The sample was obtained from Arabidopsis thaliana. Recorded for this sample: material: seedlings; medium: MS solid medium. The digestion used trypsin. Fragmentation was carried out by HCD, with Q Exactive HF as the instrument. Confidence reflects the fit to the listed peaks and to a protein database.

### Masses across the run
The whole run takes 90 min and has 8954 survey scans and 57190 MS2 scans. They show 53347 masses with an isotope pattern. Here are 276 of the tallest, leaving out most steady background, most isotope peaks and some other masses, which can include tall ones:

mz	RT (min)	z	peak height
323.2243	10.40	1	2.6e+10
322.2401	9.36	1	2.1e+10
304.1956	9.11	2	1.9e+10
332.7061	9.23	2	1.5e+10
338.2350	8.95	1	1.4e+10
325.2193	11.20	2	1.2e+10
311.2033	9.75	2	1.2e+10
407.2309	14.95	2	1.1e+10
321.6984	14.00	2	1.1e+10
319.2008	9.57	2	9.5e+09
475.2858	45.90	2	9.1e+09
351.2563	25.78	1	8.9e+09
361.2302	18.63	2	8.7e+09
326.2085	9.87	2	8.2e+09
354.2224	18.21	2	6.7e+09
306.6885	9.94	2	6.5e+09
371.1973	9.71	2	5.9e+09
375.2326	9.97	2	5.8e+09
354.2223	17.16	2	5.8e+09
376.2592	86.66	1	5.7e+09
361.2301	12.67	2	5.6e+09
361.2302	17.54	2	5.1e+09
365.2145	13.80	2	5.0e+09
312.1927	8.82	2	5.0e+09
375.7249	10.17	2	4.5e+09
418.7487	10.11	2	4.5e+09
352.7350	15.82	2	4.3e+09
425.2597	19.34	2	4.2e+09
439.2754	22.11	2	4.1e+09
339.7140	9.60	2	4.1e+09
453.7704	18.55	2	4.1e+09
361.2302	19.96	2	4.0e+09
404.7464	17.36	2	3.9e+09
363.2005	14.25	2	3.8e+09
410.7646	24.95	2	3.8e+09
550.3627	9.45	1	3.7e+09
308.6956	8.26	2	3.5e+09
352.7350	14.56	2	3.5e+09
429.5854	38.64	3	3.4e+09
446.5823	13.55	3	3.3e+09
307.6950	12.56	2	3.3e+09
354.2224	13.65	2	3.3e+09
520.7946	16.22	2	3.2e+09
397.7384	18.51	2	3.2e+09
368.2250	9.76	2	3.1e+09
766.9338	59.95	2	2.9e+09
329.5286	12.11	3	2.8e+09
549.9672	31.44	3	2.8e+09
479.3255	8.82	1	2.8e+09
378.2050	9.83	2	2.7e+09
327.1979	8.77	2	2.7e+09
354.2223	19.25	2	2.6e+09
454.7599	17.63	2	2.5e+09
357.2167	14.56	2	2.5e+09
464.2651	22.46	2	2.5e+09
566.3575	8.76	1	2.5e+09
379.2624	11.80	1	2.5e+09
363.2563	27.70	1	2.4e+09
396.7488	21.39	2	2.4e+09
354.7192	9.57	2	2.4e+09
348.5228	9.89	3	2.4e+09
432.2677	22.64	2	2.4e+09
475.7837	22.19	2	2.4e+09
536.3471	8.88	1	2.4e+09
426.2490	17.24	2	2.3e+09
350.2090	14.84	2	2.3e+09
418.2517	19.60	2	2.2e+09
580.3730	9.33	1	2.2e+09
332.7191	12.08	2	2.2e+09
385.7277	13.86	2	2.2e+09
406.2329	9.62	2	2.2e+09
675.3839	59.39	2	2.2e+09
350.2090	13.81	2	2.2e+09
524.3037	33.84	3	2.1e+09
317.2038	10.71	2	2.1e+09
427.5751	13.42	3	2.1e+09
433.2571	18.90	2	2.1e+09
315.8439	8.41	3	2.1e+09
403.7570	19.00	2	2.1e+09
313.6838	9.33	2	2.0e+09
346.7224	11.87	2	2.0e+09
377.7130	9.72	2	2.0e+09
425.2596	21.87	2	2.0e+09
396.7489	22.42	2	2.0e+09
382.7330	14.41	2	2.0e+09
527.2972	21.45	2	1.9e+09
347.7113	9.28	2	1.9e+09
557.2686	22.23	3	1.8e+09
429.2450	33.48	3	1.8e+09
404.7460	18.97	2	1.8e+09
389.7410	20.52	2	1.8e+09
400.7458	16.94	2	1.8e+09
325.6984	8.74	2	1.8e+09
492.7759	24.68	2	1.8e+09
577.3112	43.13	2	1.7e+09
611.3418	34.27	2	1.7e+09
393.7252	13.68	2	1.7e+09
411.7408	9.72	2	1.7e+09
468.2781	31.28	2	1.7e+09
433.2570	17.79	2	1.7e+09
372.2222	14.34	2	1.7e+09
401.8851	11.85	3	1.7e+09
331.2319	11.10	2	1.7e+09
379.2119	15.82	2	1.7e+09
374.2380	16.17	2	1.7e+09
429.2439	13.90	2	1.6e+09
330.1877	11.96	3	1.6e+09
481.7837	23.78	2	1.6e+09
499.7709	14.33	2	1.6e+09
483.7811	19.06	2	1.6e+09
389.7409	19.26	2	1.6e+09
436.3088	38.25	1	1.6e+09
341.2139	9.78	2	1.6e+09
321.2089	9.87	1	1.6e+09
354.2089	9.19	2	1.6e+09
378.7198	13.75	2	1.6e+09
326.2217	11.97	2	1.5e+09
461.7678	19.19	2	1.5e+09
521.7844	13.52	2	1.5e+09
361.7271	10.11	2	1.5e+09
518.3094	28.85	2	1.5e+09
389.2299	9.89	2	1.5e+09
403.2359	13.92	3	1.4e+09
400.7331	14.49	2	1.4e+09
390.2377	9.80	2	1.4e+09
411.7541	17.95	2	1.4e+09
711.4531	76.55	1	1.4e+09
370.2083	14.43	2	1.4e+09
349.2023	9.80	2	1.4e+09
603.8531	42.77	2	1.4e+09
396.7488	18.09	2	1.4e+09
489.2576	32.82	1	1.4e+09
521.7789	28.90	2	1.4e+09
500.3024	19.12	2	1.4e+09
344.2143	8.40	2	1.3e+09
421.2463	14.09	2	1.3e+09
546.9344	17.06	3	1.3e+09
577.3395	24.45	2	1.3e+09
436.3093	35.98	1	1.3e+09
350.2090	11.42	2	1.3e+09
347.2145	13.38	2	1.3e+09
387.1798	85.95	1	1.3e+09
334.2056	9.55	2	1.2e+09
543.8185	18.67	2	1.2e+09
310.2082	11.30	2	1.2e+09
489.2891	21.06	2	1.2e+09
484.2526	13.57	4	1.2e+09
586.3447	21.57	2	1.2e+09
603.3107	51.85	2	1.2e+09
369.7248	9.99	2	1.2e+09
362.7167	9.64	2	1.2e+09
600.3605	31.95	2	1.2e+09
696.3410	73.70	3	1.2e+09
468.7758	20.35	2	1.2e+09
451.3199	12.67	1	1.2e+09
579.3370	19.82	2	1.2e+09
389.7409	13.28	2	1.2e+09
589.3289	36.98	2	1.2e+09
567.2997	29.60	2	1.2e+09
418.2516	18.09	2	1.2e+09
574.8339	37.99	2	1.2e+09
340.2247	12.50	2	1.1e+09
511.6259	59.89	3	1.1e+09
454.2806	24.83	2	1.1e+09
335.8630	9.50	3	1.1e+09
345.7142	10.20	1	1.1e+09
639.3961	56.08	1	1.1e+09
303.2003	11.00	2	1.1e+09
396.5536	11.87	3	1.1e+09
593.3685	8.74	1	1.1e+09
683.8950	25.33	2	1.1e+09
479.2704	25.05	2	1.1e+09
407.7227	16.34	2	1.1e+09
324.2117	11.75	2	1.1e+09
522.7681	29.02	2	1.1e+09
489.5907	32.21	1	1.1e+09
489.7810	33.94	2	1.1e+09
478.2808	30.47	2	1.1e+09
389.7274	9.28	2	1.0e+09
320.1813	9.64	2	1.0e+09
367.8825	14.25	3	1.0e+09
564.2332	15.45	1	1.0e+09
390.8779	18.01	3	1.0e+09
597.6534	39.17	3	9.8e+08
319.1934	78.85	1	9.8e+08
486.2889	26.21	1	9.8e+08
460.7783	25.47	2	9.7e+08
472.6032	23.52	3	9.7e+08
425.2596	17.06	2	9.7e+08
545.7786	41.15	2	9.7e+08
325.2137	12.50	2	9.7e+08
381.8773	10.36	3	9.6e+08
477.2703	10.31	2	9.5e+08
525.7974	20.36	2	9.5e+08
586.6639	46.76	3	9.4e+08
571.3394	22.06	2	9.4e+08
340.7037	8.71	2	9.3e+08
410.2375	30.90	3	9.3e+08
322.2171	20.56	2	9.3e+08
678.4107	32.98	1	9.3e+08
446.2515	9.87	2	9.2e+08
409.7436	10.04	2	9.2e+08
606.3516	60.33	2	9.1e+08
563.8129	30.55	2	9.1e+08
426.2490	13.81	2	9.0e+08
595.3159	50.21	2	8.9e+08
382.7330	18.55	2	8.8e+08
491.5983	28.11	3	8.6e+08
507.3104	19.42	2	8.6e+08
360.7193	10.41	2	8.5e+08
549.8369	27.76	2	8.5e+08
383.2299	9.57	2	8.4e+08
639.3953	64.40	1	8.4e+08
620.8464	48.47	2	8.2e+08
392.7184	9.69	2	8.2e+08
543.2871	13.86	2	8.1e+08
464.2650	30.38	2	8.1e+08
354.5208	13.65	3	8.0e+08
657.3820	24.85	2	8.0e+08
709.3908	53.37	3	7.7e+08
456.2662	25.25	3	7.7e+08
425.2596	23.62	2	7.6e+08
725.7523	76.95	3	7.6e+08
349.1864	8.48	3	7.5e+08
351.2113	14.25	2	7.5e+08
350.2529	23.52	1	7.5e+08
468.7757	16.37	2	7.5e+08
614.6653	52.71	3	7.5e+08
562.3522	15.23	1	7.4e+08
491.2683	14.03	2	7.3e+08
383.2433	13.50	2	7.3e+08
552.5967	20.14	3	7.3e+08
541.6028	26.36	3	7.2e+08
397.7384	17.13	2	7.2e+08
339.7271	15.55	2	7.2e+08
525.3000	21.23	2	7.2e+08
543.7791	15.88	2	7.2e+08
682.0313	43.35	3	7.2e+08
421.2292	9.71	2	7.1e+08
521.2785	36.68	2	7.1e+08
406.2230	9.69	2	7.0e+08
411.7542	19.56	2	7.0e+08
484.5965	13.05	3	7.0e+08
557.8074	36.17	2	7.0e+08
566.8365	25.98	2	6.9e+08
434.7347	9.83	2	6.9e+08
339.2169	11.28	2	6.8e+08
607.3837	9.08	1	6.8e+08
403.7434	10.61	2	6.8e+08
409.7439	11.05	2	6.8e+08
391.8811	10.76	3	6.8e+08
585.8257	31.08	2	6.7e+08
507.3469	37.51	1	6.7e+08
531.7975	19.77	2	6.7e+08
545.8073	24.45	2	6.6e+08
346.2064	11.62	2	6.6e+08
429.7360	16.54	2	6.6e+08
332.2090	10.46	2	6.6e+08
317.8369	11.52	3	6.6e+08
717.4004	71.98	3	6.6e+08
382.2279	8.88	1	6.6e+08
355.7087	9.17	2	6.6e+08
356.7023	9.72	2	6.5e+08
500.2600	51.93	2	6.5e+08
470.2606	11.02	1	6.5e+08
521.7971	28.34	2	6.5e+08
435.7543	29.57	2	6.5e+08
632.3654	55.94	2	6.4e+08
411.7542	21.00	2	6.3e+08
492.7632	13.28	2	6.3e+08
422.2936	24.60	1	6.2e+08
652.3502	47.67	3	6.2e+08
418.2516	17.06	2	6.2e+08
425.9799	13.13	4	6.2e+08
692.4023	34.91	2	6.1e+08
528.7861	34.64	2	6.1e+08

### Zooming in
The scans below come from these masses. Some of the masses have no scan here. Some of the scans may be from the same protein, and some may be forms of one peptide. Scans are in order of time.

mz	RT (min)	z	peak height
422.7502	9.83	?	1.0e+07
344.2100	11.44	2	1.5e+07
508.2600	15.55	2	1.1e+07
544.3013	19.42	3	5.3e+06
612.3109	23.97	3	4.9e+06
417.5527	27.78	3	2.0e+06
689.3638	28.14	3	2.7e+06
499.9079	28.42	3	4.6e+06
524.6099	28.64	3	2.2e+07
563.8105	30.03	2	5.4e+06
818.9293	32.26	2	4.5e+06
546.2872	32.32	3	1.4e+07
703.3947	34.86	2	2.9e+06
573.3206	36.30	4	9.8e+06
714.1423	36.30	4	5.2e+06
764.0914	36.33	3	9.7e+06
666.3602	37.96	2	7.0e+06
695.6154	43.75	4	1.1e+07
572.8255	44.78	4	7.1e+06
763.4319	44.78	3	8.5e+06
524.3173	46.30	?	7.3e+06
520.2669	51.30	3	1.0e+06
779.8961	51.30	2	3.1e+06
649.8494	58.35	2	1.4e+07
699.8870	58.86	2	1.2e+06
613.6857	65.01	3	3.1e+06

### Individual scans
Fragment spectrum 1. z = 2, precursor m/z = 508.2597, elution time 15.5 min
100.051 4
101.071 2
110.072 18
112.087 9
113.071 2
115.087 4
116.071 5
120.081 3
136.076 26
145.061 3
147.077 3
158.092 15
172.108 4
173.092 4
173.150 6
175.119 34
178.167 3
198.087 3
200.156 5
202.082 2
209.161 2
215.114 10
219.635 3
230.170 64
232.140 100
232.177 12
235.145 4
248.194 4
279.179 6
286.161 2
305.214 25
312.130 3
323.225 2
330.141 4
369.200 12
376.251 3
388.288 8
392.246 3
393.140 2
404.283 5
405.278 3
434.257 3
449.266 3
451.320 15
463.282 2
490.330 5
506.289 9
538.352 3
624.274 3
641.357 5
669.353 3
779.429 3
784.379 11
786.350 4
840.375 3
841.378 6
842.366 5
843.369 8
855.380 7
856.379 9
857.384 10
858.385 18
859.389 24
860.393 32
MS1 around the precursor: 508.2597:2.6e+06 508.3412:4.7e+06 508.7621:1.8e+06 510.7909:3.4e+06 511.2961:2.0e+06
Rank 1: (+304.21)-SGGYDGR (99%)
Source protein: Uncharacterized protein At5g44000 (At5g44000, Q67XY1)
What each peak is: 175.119 y(1); 232.140 y(2); 624.274 y(6); 392.246 b(1); 449.266 b(2); 506.289 b(3); 669.353 b(4); 784.379 b(5); 158.092 y(1)-NH3; 215.114 y(2)-NH3; 330.141 y(3)-NH3; 641.357 a(4); 393.140 internal-GGYD; 112.087 imm(R-NH3); 136.076 imm(Y); 305.214 tag ion

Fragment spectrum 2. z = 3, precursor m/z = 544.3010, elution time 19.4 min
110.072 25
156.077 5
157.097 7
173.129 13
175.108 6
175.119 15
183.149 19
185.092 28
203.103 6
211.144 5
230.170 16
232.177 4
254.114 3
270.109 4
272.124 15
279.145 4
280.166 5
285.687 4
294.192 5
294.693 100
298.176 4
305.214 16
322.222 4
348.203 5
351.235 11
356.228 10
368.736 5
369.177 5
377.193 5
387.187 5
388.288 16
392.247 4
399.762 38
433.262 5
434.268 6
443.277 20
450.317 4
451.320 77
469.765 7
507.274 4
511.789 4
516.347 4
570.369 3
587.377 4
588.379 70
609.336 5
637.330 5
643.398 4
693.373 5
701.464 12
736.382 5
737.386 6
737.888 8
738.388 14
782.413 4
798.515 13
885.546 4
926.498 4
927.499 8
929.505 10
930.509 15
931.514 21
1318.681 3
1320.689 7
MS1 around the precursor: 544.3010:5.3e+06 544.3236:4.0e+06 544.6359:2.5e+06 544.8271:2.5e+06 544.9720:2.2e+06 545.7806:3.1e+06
Rank 1: (+304.21)-SVSDSDK(+304.21)ER (90%)
Source protein: Acyl-CoA hydrolase 1 (CNTE1, Q5FYU1)
What each peak is: 175.119 y(1); 368.736 y(3)^2; 469.765 y(5)^2; 392.247 b(1); 693.373 b(4); 305.214 tag ion

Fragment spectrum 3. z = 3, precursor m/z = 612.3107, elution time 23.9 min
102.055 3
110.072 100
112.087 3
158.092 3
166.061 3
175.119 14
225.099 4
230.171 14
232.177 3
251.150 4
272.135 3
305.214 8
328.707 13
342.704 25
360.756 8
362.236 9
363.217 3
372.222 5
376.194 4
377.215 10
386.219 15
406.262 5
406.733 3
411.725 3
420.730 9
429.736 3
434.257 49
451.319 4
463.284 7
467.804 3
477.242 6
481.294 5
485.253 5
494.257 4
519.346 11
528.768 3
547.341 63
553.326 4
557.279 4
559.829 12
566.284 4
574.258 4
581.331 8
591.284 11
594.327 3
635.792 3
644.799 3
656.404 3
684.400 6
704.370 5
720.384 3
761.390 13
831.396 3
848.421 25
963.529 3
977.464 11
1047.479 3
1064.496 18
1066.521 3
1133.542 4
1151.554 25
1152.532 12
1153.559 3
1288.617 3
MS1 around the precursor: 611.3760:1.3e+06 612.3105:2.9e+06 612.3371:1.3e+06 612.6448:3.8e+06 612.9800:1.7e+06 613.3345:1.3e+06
Rank 1: (+304.21)-EIHSSESGLNTSNR (99%)
Source protein: Ubiquitin-conjugating enzyme family protein (At1g51730, Q9C8I1)
What each peak is: 175.119 y(1); 376.194 y(3); 477.242 y(4); 591.284 y(5); 704.370 y(6); 761.390 y(7); 848.421 y(8); 977.464 y(9); 1064.496 y(10); 644.799 y(12)^2; 434.257 b(1); 547.341 b(2); 684.400 b(3); 342.704 b(3)^2; 386.219 b(4)^2; 429.736 b(5)^2; 494.257 b(6)^2; 566.284 b(8)^2; 158.092 y(1)-NH3; 272.135 y(2)-NH3; 574.258 y(5)-NH3; 831.396 y(8)-NH3; 1047.479 y(10)-NH3; 635.792 y(12)-H2O^2; 377.215 b(4)-H2O^2; 420.730 b(5)-H2O^2; 485.253 b(6)-H2O^2; 528.768 b(7)-H2O^2; 557.279 b(8)-H2O^2; 406.262 a(1); 519.346 a(2); 656.404 a(3); 225.099 internal-HS; 251.150 internal-IH; 102.055 imm(E); 110.072 imm(H); 112.087 imm(R-NH3); 305.214 tag ion

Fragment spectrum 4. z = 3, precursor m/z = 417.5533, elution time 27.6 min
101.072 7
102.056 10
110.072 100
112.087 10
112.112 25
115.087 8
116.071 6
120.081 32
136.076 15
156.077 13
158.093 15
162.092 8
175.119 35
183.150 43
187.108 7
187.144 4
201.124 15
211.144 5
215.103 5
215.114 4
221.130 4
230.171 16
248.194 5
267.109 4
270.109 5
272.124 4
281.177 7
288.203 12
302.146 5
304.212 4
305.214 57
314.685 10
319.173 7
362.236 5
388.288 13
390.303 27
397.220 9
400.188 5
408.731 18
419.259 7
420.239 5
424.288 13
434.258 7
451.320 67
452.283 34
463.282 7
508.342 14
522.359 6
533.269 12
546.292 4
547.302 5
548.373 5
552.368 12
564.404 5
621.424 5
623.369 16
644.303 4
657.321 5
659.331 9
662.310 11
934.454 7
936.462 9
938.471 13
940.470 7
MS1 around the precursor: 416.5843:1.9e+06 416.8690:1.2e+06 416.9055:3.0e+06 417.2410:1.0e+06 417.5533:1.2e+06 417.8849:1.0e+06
Rank 1: (+304.21)-FHEDVSGR (99%)
Source protein: Squalene epoxidase 1 (SQE1, Q9SM02)
What each peak is: 175.119 y(1); 319.173 y(3); 533.269 y(5); 662.310 y(6); 400.188 y(7)^2; 452.283 b(1); 158.093 y(1)-NH3; 215.114 y(2)-NH3; 302.146 y(3)-NH3; 644.303 y(6)-H2O; 424.288 a(1); 102.056 imm(E); 110.072 imm(H); 112.087 imm(R-NH3); 120.081 imm(F); 305.214 tag ion

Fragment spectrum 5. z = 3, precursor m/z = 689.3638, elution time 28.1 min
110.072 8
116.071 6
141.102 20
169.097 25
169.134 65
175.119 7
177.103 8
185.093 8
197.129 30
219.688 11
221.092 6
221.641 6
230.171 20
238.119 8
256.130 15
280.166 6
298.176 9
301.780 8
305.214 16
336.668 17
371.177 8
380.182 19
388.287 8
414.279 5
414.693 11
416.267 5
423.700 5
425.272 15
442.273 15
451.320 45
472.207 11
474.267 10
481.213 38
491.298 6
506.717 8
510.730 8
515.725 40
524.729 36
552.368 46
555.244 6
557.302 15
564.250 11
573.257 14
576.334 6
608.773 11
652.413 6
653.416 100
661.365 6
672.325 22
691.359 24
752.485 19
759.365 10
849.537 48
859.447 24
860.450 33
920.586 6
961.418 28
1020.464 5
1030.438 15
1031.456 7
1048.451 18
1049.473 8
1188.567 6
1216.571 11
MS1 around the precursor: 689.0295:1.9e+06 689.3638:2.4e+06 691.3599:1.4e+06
Rank 1: (+304.21)-HDDSSDSPAPVTTK(+304.21) at M+1 (99%)
Source protein: H/ACA ribonucleoprotein complex subunit 4 (CBF5, Q9LD90)
What each peak is: 451.320 y(1); 552.368 y(2); 653.416 y(3); 752.485 y(4); 849.537 y(5); 425.272 y(5)^2; 442.273 b(1); 221.641 b(1)^2; 557.302 b(2); 672.325 b(3); 336.668 b(3)^2; 759.365 b(4); 380.182 b(4)^2; 423.700 b(5)^2; 961.418 b(6); 481.213 b(6)^2; 1048.451 b(7); 524.729 b(7)^2; 573.257 b(8)^2; 608.773 b(9)^2; 416.267 y(5)-H2O^2; 371.177 b(4)-H2O^2; 414.693 b(5)-H2O^2; 472.207 b(6)-H2O^2; 1030.438 b(7)-H2O; 515.725 b(7)-H2O^2; 564.250 b(8)-H2O^2; 414.279 a(1); 141.102 internal-PA-CO; 169.097 internal-PA; 169.134 internal-PV-CO; 185.093 internal-SP; 197.129 internal-PV; 238.119 internal-SPA-H2O; 256.130 internal-SPA; 280.166 internal-PVT-H2O; 298.176 internal-PVT; 110.072 imm(H); 305.214 tag ion

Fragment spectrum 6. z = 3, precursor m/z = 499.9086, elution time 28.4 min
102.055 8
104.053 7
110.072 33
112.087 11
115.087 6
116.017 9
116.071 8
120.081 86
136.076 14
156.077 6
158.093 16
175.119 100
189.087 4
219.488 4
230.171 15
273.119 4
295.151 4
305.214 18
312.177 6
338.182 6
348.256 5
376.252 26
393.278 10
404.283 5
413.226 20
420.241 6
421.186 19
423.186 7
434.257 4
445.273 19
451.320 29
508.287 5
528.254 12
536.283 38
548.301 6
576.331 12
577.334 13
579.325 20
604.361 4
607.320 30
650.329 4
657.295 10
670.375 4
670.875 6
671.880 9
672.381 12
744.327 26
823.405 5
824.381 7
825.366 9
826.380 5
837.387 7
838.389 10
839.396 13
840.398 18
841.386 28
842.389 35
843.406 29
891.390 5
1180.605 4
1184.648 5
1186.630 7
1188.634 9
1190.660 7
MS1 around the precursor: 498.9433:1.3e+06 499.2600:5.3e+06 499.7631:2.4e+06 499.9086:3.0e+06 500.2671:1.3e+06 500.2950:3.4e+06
Rank 1: (+304.21)-AC(+57.02)AFSEDTHR (99%)
Source protein: a variant or close relative of Serine-threonine kinase receptor-associated protein (At1g52730, Q9SSS7)
What each peak is: 175.119 y(1); 312.177 y(2); 413.226 y(3); 528.254 y(4); 657.295 y(5); 744.327 y(6); 891.390 y(7); 376.252 b(1); 536.283 b(2); 607.320 b(3); 158.093 y(1)-NH3; 295.151 y(2)-NH3; 823.405 b(5)-H2O; 348.256 a(1); 508.287 a(2); 579.325 a(3); 102.055 imm(E); 110.072 imm(H); 112.087 imm(R-NH3); 120.081 imm(F); 305.214 tag ion

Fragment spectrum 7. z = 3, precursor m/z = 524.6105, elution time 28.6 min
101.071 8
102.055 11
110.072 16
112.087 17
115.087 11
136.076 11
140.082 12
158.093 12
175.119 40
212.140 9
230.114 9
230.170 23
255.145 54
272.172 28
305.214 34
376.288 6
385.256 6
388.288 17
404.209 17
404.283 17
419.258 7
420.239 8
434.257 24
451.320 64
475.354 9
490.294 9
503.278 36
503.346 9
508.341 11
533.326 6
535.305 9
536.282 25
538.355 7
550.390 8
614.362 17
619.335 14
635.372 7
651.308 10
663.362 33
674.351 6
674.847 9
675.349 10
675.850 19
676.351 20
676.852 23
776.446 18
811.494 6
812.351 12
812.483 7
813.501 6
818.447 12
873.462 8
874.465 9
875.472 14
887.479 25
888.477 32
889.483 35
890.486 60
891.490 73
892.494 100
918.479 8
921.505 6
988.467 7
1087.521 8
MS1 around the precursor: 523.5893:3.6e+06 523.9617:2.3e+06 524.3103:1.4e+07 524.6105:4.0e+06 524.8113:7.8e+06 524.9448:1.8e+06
Rank 1: (+304.21)-VVM(+15.99)DRDTYPR (99%)
Source protein: H/ACA ribonucleoprotein complex subunit 4 (CBF5, Q9LD90)
What each peak is: 175.119 y(1); 272.172 y(2); 536.282 y(4); 651.308 y(5); 404.209 y(6)^2; 404.283 b(1); 503.346 b(2); 921.505 b(5); 158.093 y(1)-NH3; 255.145 y(2)-NH3; 376.288 a(1); 475.354 a(2); 503.278 precursor-CH4SO^3; 112.087 imm(R-NH3); 136.076 imm(Y); 305.214 tag ion

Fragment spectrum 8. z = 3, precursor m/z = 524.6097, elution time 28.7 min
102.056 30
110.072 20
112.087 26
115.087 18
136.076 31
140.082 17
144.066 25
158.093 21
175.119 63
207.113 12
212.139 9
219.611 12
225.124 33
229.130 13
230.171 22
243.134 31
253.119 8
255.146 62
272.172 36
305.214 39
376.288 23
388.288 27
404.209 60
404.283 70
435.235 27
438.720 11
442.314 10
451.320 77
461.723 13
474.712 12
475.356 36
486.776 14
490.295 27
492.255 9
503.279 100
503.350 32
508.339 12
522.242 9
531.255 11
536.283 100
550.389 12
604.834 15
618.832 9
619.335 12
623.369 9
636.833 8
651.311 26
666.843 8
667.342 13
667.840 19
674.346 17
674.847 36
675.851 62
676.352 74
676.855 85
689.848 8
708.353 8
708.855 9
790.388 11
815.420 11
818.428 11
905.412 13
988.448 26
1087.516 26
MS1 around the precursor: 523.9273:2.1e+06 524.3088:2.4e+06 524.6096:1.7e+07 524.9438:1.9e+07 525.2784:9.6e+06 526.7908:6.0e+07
The same precursor as scan 7 and at about the same time. Shared peaks include scan 7's b(1), b(2), y(1), y(2), y(4), y(5) and y(6)^2.
Rank 1: (+304.21)-VVM(+15.99)DRDTYPR (99%)
Source protein: H/ACA ribonucleoprotein complex subunit 4 (CBF5, Q9LD90)
What each peak is: 175.119 y(1); 272.172 y(2); 435.235 y(3); 536.283 y(4); 651.311 y(5); 404.209 y(6)^2; 461.723 y(7)^2; 404.283 b(1); 503.350 b(2); 158.093 y(1)-NH3; 255.146 y(2)-NH3; 790.388 y(6)-NH3; 905.412 y(7)-NH3; 376.288 a(1); 475.356 a(2); 503.279 precursor-CH4SO^3; 112.087 imm(R-NH3); 136.076 imm(Y); 305.214 tag ion

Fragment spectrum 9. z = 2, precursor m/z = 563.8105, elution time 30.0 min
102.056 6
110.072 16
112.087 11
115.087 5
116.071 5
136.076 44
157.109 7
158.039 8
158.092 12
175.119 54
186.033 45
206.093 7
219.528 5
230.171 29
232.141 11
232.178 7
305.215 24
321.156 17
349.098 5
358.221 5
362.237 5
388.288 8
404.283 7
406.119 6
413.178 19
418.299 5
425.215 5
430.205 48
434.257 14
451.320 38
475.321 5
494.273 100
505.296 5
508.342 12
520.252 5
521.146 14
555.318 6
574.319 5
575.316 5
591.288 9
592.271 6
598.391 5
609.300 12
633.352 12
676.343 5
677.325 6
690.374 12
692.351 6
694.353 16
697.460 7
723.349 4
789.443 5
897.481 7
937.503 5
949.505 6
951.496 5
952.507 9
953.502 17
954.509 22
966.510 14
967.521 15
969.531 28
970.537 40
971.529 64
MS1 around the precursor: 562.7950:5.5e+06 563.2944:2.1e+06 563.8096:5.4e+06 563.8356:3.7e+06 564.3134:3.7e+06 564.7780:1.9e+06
Rank 1: (+304.21)-VNN(+0.98)GVYR (99%)
Source protein: Uncharacterized protein At5g44000 (At5g44000, Q67XY1)
What each peak is: 175.119 y(1); 494.273 y(4); 609.300 y(5); 723.349 y(6); 404.283 b(1); 633.352 b(3); 690.374 b(4); 789.443 b(5); 952.507 b(6); 157.109 y(1)-H2O; 158.092 y(1)-NH3; 321.156 y(2)-NH3; 592.271 y(5)-NH3; 112.087 imm(R-NH3); 136.076 imm(Y); 305.215 tag ion

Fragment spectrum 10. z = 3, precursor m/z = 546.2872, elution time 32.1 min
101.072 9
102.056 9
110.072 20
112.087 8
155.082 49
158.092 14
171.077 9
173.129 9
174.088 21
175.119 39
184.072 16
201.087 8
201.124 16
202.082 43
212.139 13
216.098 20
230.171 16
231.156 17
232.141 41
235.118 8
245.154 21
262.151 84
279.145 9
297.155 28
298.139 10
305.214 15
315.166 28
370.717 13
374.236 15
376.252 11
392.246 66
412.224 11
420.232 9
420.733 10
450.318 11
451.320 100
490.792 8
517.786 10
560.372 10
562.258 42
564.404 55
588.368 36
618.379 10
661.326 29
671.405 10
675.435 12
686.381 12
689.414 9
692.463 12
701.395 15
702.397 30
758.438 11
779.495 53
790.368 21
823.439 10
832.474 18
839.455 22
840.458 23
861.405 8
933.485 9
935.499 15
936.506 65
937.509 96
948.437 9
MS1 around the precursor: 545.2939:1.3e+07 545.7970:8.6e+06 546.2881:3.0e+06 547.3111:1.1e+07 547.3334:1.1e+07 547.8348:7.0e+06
Rank 1: (+304.21)-SPVTSAEVSQDGR (99%)
Source protein: Serine-threonine kinase receptor-associated protein (At1g52730, Q9SSS7)
What each peak is: 175.119 y(1); 232.141 y(2); 174.088 y(3)^2; 562.258 y(5); 661.326 y(6); 790.368 y(7); 861.405 y(8); 948.437 y(9); 392.246 b(1); 588.368 b(3); 689.414 b(4); 158.092 y(1)-NH3; 671.405 b(4)-H2O; 758.438 b(5)-H2O; 560.372 a(3); 297.155 internal-VSQ-H2O; 315.166 internal-VSQ; 101.072 imm(Q); 102.056 imm(E); 112.087 imm(R-NH3); 305.214 tag ion

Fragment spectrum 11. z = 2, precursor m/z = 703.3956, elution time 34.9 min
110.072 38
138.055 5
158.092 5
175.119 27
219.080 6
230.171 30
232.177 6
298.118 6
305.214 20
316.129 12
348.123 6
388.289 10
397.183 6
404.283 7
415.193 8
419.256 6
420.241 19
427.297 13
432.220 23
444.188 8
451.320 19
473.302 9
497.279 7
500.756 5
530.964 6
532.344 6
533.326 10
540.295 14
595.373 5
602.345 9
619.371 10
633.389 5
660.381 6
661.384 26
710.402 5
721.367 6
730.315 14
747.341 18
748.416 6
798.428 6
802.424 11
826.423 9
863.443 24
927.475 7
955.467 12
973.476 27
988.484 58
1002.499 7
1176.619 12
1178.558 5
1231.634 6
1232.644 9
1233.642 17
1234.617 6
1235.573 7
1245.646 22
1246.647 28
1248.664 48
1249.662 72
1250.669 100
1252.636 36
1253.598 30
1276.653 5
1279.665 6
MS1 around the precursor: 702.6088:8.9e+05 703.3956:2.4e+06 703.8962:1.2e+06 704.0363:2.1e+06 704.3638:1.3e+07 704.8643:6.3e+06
Rank 1: no peptide assigned

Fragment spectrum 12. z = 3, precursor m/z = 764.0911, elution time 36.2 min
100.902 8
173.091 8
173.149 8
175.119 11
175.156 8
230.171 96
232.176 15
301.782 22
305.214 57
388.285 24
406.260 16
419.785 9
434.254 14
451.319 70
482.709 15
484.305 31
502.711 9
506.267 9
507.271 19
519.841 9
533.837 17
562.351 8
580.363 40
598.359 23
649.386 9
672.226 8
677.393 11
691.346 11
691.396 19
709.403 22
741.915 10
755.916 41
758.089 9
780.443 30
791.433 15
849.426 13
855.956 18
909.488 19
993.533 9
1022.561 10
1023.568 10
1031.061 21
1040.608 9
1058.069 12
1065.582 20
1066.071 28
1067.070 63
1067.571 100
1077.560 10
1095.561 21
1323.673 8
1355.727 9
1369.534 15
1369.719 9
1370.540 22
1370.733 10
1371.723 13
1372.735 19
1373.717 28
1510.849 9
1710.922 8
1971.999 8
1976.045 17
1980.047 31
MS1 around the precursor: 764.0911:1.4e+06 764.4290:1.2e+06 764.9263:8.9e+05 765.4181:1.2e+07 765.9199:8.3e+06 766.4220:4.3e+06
Rank 1: (+304.21)-TK(+304.21)EVEGEEAEEK(+304.21) (99%)
Source protein: H/ACA ribonucleoprotein complex subunit 4 (CBF5, Q9LD90)
What each peak is: 451.319 y(1); 580.363 y(2); 709.403 y(3); 780.443 y(4); 909.488 y(5); 1095.561 y(7); 1323.673 y(9); 406.260 b(1); 419.785 b(2)^2; 484.305 b(3)^2; 533.837 b(4)^2; 598.359 b(5)^2; 691.396 b(7)^2; 1510.849 b(8); 755.916 b(8)^2; 791.433 b(9)^2; 1710.922 b(10); 855.956 b(10)^2; 562.351 y(2)-H2O; 1077.560 y(7)-H2O; 758.089 precursor-H2O^3; 305.214 tag ion

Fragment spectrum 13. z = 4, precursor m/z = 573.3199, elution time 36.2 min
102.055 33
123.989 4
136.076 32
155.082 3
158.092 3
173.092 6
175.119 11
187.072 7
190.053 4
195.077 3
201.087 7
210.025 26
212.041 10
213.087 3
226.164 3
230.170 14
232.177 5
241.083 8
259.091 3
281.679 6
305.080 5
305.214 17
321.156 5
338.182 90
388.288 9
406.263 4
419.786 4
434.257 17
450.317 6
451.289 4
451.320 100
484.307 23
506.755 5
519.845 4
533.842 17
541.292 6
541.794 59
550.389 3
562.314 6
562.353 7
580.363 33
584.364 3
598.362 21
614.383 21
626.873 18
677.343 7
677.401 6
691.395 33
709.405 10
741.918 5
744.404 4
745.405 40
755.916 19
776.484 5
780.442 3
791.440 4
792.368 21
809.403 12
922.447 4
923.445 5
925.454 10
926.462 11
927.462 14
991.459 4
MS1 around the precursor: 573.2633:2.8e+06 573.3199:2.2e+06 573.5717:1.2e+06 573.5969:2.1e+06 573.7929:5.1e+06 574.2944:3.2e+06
The same neutral mass as scan 12, at another charge and at about the same time. Recurring here: scan 12's b(5)^2, b(7)^2, b(8)^2, b(9)^2, y(1), y(2), y(3) and y(4).
Rank 1: (+304.21)-TK(+304.21)EVEGEEAEEK(+304.21) (99%)
Source protein: H/ACA ribonucleoprotein complex subunit 4 (CBF5, Q9LD90)
What each peak is: 451.320 y(1); 226.164 y(1)^2; 580.363 y(2); 709.405 y(3); 780.442 y(4); 406.263 b(1); 419.786 b(2)^2; 484.307 b(3)^2; 533.842 b(4)^2; 598.362 b(5)^2; 626.873 b(6)^2; 691.395 b(7)^2; 755.916 b(8)^2; 791.440 b(9)^2; 562.353 y(2)-H2O; 281.679 y(2)-H2O^2; 102.055 imm(E); 305.214 tag ion

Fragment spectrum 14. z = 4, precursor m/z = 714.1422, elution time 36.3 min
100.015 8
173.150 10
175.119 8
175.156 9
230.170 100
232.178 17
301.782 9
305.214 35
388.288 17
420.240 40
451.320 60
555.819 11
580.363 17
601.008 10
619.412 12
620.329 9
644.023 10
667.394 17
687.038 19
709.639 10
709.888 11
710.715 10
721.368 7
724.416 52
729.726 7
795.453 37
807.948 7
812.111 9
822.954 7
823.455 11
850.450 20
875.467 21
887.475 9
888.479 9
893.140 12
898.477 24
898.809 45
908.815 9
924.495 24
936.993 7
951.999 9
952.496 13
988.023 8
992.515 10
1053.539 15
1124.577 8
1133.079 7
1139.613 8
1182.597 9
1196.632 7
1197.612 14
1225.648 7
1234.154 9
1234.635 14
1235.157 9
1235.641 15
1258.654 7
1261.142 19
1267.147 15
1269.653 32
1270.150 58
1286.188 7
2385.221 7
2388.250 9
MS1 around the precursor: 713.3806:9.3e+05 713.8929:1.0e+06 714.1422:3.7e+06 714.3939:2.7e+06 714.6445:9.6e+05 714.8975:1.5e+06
Rank 1: (+304.21)-DK(+304.21)EEEK(+304.21)EEEAGSEK(+304.21) (99%)
Source protein: H/ACA ribonucleoprotein complex subunit 4 (CBF5, Q9LD90)
What each peak is: 451.320 y(1); 580.363 y(2); 667.394 y(3); 724.416 y(4); 795.453 y(5); 924.495 y(6); 1053.539 y(7); 1182.597 y(8); 807.948 y(9)^2; 936.993 y(11)^2; 812.111 y(13)^3; 420.240 b(1); 555.819 b(4)^2; 601.008 b(7)^3; 644.023 b(8)^3; 687.038 b(9)^3; 710.715 b(10)^3; 729.726 b(11)^3; 992.515 y(12)-H2O^2; 2385.221 b(13)-H2O; 709.639 precursor-H2O^4; 709.888 precursor-NH3^4; 305.214 tag ion

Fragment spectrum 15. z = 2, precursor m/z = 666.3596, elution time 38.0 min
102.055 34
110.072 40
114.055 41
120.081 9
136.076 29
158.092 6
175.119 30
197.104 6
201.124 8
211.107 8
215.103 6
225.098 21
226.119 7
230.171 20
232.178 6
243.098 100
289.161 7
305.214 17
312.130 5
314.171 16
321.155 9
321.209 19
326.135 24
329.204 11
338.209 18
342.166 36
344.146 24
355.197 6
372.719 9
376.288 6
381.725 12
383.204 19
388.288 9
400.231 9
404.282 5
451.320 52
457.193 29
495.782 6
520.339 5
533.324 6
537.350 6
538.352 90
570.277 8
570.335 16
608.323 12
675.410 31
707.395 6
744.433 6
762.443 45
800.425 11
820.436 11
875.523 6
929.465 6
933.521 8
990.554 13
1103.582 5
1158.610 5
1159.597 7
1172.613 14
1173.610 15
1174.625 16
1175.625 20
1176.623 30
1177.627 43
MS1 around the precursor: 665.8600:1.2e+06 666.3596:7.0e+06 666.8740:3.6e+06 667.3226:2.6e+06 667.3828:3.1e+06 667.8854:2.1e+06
Rank 1: (+42.01)-AEVDISHSK(+304.21) (99%)
Source protein: H/ACA ribonucleoprotein complex subunit 4 (CBF5, Q9LD90)
What each peak is: 451.320 y(1); 538.352 y(2); 675.410 y(3); 762.443 y(4); 381.725 y(4)^2; 875.523 y(5); 990.554 y(6); 495.782 y(6)^2; 114.055 b(1); 243.098 b(2); 342.166 b(3); 457.193 b(4); 570.277 b(5); 520.339 y(2)-H2O; 744.433 y(4)-H2O; 372.719 y(4)-H2O^2; 215.103 a(2); 314.171 a(3); 197.104 internal-SH-CO; 201.124 internal-IS; 225.098 internal-SH; 312.130 internal-SHS; 326.135 internal-EVD-H2O; 344.146 internal-EVD; 102.055 imm(E); 110.072 imm(H); 305.214 tag ion

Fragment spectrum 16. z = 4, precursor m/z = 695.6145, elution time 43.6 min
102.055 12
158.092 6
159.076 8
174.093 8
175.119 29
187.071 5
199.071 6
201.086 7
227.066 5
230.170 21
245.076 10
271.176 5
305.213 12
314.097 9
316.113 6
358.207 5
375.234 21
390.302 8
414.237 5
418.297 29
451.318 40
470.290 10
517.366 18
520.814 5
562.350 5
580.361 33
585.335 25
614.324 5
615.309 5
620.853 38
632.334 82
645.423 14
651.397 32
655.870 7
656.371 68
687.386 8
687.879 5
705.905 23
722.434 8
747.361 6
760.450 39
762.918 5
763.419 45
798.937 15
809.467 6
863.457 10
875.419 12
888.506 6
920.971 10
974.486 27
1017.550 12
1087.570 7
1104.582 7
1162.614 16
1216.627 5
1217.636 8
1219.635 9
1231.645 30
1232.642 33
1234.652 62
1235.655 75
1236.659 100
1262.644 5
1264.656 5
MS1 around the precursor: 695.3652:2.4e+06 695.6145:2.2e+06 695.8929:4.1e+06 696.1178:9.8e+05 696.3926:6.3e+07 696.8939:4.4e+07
Rank 1: (+304.21)-SK(+304.21)DTEAAVDAEDESAAEK(+304.21) at M+1 (99%)
Source protein: H/ACA ribonucleoprotein complex subunit 4 (CBF5, Q9LD90)
What each peak is: 451.318 y(1); 580.361 y(2); 651.397 y(3); 722.434 y(4); 809.467 y(5); 470.290 b(3)^2; 520.814 b(4)^2; 585.335 b(5)^2; 620.853 b(6)^2; 656.371 b(7)^2; 705.905 b(8)^2; 763.419 b(9)^2; 798.937 b(10)^2; 863.457 b(11)^2; 920.971 b(12)^2; 562.350 y(2)-H2O; 316.113 internal-DAE; 102.055 imm(E); 305.213 tag ion

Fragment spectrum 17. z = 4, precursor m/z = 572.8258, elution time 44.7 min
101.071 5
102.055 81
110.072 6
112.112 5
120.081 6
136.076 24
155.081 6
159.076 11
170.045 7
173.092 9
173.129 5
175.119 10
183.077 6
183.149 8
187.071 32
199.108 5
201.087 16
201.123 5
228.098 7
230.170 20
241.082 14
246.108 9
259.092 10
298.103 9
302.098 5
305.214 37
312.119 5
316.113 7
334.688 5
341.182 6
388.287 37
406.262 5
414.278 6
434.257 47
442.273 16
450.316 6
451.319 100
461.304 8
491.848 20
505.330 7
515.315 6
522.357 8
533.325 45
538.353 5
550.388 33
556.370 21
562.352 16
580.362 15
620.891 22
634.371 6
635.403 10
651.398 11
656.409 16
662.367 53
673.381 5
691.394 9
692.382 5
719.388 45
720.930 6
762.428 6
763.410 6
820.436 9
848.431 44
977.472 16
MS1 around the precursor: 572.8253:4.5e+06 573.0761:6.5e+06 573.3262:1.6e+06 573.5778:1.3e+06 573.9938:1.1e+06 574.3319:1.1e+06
Rank 1: (+304.21)-EVEGEEAEEK(+304.21)VK(+304.21) (99%)
Source protein: H/ACA ribonucleoprotein complex subunit 4 (CBF5, Q9LD90)
What each peak is: 451.319 y(1); 550.388 y(2); 491.848 y(3)^2; 556.370 y(4)^2; 620.891 y(5)^2; 656.409 y(6)^2; 720.930 y(7)^2; 434.257 b(1); 533.325 b(2); 662.367 b(3); 719.388 b(4); 848.431 b(5); 977.472 b(6); 515.315 b(2)-H2O; 406.262 a(1); 505.330 a(2); 634.371 a(3); 691.394 a(4); 820.436 a(5); 159.076 internal-EG-CO; 173.092 internal-EA-CO; 183.077 internal-EA-H2O; 187.071 internal-EG; 201.087 internal-EA; 241.082 internal-EE-H2O; 259.092 internal-EE; 298.103 internal-EGE-H2O; 316.113 internal-EGE; 562.352 internal-EK(+304.21); 762.428 internal-AEEK(+304.21); 102.055 imm(E); 305.214 tag ion

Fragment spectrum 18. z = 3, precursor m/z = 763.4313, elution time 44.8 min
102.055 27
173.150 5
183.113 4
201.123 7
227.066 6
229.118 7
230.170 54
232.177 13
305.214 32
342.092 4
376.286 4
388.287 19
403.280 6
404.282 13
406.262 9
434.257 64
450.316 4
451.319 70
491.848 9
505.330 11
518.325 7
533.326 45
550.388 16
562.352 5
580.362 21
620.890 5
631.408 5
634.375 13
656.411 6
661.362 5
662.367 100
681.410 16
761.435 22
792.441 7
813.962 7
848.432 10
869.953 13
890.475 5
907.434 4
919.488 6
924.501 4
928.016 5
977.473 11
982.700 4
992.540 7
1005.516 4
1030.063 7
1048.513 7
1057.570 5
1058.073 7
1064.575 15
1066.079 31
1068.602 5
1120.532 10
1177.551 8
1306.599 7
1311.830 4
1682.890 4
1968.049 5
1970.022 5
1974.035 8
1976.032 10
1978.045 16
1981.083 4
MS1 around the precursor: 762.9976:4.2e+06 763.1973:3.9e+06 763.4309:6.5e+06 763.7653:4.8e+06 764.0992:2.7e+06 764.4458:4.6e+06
Same neutral mass as scan 17, at another charge and at about the same time. The peaks in common include that scan's b(3), b(5), b(6), y(1), y(2), y(3)^2, y(5)^2 and y(6)^2.
Rank 1: (+304.21)-EVEGEEAEEK(+304.21)VK(+304.21) (99%)
Source protein: H/ACA ribonucleoprotein complex subunit 4 (CBF5, Q9LD90)
What each peak is: 451.319 y(1); 550.388 y(2); 491.848 y(3)^2; 620.890 y(5)^2; 656.411 y(6)^2; 813.962 y(9)^2; 928.016 y(11)^2; 434.257 b(1); 533.326 b(2); 662.367 b(3); 848.432 b(5); 977.473 b(6); 1048.513 b(7); 1177.551 b(8); 1306.599 b(9); 869.953 b(10)^2; 919.488 b(11)^2; 406.262 a(1); 505.330 a(2); 634.375 a(3); 201.123 internal-VE-CO; 229.118 internal-VE; 562.352 internal-EK(+304.21); 102.055 imm(E); 305.214 tag ion

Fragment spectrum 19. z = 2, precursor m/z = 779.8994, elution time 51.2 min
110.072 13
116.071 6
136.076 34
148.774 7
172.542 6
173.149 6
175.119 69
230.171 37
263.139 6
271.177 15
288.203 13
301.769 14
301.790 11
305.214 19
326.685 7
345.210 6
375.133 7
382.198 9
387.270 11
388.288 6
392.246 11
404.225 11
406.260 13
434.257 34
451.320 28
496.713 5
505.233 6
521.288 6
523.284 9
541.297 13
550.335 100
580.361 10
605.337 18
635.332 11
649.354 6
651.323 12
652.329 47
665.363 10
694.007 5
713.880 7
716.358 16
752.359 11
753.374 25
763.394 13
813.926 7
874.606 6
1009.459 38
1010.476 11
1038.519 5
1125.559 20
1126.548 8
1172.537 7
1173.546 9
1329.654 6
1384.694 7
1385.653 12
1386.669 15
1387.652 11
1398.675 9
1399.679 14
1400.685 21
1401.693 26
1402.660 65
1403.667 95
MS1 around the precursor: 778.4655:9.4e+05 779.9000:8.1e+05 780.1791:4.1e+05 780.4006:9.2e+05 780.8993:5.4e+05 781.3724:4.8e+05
Rank 1: (+304.21)-ESNQMDYVIR (99%)
Source protein: Uncharacterized protein (At2g23390, A0A178W2B7)
What each peak is: 175.119 y(1); 288.203 y(2); 387.270 y(3); 550.335 y(4); 665.363 y(5); 1038.519 y(8); 434.257 b(1); 521.288 b(2); 635.332 b(3); 763.394 b(4); 1009.459 b(6); 1172.537 b(7); 1384.694 b(9); 271.177 y(2)-NH3; 406.260 a(1); 375.133 internal-QMD; 136.076 imm(Y); 305.214 tag ion; 1173.546 b(7) iso1

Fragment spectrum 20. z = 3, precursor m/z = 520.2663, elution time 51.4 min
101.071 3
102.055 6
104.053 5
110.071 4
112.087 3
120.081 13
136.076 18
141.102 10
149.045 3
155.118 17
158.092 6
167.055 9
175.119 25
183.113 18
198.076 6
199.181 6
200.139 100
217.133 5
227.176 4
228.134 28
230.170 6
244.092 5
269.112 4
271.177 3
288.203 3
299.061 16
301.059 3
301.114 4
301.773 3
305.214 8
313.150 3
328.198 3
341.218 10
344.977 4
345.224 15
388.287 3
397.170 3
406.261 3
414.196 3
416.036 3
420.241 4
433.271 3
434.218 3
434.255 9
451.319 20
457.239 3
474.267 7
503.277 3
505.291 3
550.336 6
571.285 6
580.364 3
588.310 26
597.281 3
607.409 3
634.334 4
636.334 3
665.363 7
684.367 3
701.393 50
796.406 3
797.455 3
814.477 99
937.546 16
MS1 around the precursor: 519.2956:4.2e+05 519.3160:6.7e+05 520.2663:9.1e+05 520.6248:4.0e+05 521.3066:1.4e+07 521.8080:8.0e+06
The same neutral mass as scan 19, in a different charge state and at about the same time. Recurring here: scan 19's b(1), y(1), y(2), y(4) and y(5).
Rank 1: (+304.21)-ESNQMDYVIR (90%)
Source protein: Uncharacterized protein (At2g23390, A0A178W2B7)
What each peak is: 175.119 y(1); 288.203 y(2); 550.336 y(4); 665.363 y(5); 796.406 y(6); 434.255 b(1); 158.092 y(1)-NH3; 271.177 y(2)-NH3; 503.277 b(2)-H2O; 406.261 a(1); 101.071 imm(Q); 102.055 imm(E); 104.053 imm(M); 112.087 imm(R-NH3); 136.076 imm(Y); 305.214 tag ion

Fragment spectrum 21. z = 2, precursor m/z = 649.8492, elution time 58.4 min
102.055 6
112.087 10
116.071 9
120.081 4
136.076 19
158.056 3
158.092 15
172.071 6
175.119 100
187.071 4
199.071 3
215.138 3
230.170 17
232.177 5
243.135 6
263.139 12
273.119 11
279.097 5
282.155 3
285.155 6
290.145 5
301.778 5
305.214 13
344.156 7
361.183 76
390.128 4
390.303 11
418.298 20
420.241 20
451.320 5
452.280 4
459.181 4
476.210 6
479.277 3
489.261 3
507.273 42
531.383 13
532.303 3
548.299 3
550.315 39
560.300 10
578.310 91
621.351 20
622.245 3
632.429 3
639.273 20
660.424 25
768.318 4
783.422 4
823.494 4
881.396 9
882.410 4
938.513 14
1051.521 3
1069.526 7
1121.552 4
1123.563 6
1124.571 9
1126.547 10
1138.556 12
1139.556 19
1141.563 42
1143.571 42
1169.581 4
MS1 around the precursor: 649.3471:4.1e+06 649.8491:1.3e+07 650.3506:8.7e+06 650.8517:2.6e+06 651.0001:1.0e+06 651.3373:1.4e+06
Rank 1: (+304.21)-LLEYDADR (99%)
Source protein: H/ACA ribonucleoprotein complex subunit 4 (CBF5, Q9LD90)
What each peak is: 175.119 y(1); 290.145 y(2); 361.183 y(3); 476.210 y(4); 639.273 y(5); 768.318 y(6); 881.396 y(7); 418.298 b(1); 531.383 b(2); 660.424 b(3); 823.494 b(4); 938.513 b(5); 1124.571 b(7); 158.092 y(1)-NH3; 273.119 y(2)-NH3; 344.156 y(3)-NH3; 459.181 y(4)-NH3; 622.245 y(5)-NH3; 390.303 a(1); 632.429 a(3); 187.071 internal-DA; 215.138 internal-LE-CO; 243.135 internal-LE; 279.097 internal-YD; 102.055 imm(E); 112.087 imm(R-NH3); 136.076 imm(Y); 305.214 tag ion

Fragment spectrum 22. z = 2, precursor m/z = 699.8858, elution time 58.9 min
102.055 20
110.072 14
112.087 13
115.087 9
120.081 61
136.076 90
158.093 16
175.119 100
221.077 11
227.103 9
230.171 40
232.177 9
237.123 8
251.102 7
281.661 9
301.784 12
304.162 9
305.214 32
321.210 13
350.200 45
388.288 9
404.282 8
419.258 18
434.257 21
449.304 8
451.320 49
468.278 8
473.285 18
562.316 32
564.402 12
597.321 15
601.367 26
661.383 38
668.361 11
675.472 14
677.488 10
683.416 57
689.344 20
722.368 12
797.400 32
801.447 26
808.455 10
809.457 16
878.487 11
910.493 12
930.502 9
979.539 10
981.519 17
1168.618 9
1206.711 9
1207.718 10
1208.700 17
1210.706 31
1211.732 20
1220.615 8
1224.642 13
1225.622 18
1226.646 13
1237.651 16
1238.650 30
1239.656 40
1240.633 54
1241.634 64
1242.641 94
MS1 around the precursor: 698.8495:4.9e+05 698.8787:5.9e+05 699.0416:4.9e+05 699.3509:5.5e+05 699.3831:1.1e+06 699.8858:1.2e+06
Rank 1: (+304.21)-YEAELALER at M+1 (99%)
Source protein: Ubiquitin-conjugating enzyme family protein (At1g51730, Q9C8I1)
What each peak is: 175.119 y(1); 304.162 y(2); 601.367 y(5); 801.447 y(7); 468.278 b(1); 597.321 b(2); 668.361 b(3); 797.400 b(4); 910.493 b(5); 981.519 b(6); 158.093 y(1)-NH3; 102.055 imm(E); 112.087 imm(R-NH3); 136.076 imm(Y); 305.214 tag ion

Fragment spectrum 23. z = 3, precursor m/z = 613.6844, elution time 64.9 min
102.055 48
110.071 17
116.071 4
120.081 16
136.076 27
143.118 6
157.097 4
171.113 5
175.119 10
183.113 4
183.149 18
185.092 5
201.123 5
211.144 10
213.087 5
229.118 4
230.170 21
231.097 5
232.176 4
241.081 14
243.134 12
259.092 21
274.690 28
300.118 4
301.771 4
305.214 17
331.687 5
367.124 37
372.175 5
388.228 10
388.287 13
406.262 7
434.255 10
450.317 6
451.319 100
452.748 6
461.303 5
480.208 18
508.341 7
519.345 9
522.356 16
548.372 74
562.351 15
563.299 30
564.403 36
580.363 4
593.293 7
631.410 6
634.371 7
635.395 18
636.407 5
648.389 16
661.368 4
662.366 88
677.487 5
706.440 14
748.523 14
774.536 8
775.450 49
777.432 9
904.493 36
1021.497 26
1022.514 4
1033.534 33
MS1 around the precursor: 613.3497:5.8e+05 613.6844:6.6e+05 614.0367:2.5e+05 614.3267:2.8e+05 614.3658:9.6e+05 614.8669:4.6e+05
Rank 1: (+304.21)-EEVIEEVASPK(+304.21) at M+1 (99%)
Source protein: H/ACA ribonucleoprotein complex subunit 4 (CBF5, Q9LD90)
What each peak is: 451.319 y(1); 548.372 y(2); 274.690 y(2)^2; 706.440 y(4); 434.255 b(1); 563.299 b(2); 662.366 b(3); 775.450 b(4); 904.493 b(5); 1033.534 b(6); 406.262 a(1); 634.371 a(3); 143.118 internal-VA-CO; 157.097 internal-SP-CO; 171.113 internal-VA; 185.092 internal-SP; 201.123 internal-EV-CO; 229.118 internal-EV; 231.097 internal-EE-CO; 241.081 internal-EE-H2O; 243.134 internal-IE; 259.092 internal-EE; 372.175 internal-IEE; 102.055 imm(E); 305.214 tag ion

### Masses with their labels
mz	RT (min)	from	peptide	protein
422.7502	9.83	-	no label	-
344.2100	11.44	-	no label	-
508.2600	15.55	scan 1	(+304.21)-SGGYDGR	Uncharacterized protein At5g44000 (Q67XY1)
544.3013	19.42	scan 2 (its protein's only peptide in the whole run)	(+304.21)-SVSDSDK(+304.21)ER	CNTE1 (rests on one peptide)
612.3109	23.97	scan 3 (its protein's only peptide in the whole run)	(+304.21)-EIHSSESGLNTSNR	Ubiquitin-conjugating enzyme family protein (Q9C8I1) (rests on one peptide)
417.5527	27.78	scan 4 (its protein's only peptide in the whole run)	(+304.21)-FHEDVSGR	SQE1 (rests on one peptide)
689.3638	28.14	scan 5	(+304.21)-HDDSSDSPAPVTTK(+304.21) at M+1	CBF5
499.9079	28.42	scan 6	(+304.21)-AC(+57.02)AFSEDTHR	a variant or close relative of Serine-threonine kinase receptor-associated protein (Q9SSS7)
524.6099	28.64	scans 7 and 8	(+304.21)-VVM(+15.99)DRDTYPR	CBF5
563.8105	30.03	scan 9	(+304.21)-VNN(+0.98)GVYR	Uncharacterized protein At5g44000 (Q67XY1)
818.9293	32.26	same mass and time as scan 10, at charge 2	(+304.21)-SPVTSAEVSQDGR	Serine-threonine kinase receptor-associated protein (Q9SSS7)
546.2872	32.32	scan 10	(+304.21)-SPVTSAEVSQDGR	Serine-threonine kinase receptor-associated protein (Q9SSS7)
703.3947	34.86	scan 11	no label	-
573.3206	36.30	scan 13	(+304.21)-TK(+304.21)EVEGEEAEEK(+304.21)	CBF5
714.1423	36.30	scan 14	(+304.21)-DK(+304.21)EEEK(+304.21)EEEAGSEK(+304.21)	CBF5
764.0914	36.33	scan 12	(+304.21)-TK(+304.21)EVEGEEAEEK(+304.21)	CBF5
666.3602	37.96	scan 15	(+42.01)-AEVDISHSK(+304.21)	CBF5
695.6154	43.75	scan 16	(+304.21)-SK(+304.21)DTEAAVDAEDESAAEK(+304.21) at M+1	CBF5
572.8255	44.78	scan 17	(+304.21)-EVEGEEAEEK(+304.21)VK(+304.21)	CBF5
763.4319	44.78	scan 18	(+304.21)-EVEGEEAEEK(+304.21)VK(+304.21)	CBF5
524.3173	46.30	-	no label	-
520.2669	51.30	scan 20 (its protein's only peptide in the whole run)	(+304.21)-ESNQMDYVIR	Uncharacterized protein (A0A178W2B7) (rests on one peptide)
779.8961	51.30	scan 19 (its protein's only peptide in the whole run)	(+304.21)-ESNQMDYVIR	Uncharacterized protein (A0A178W2B7) (rests on one peptide)
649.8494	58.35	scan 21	(+304.21)-LLEYDADR	CBF5
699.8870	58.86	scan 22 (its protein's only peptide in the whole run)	(+304.21)-YEAELALER at M+1	Ubiquitin-conjugating enzyme family protein (Q9C8I1) (rests on one peptide)
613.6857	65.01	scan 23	(+304.21)-EEVIEEVASPK(+304.21) at M+1	CBF5

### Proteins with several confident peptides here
- Scans 1 and 9: 2 peptides of Uncharacterized protein At5g44000 (At5g44000, Q67XY1). These scans cover residues 182-188 and 249-255 of its 399 residues.
- Scans 3 and 22: 2 peptides of Ubiquitin-conjugating enzyme family protein (At1g51730, Q9C8I1). These scans cover residues 25-38 and 165-173 of its 252 residues.
- Scans 5, 7, 8, 12, 13, 14, 15, 16, 17, 18, 21 and 23: 9 peptides of H/ACA ribonucleoprotein complex subunit 4 (CBF5, Q9LD90). These scans cover residues 2-10, 195-202, 360-369, 444-457, 461-474, 483-496, 507-517 and 526-543 of its 565 residues.
- Scans 6 and 10: 2 peptides of Serine-threonine kinase receptor-associated protein (At1g52730, Q9SSS7) or of its close relatives.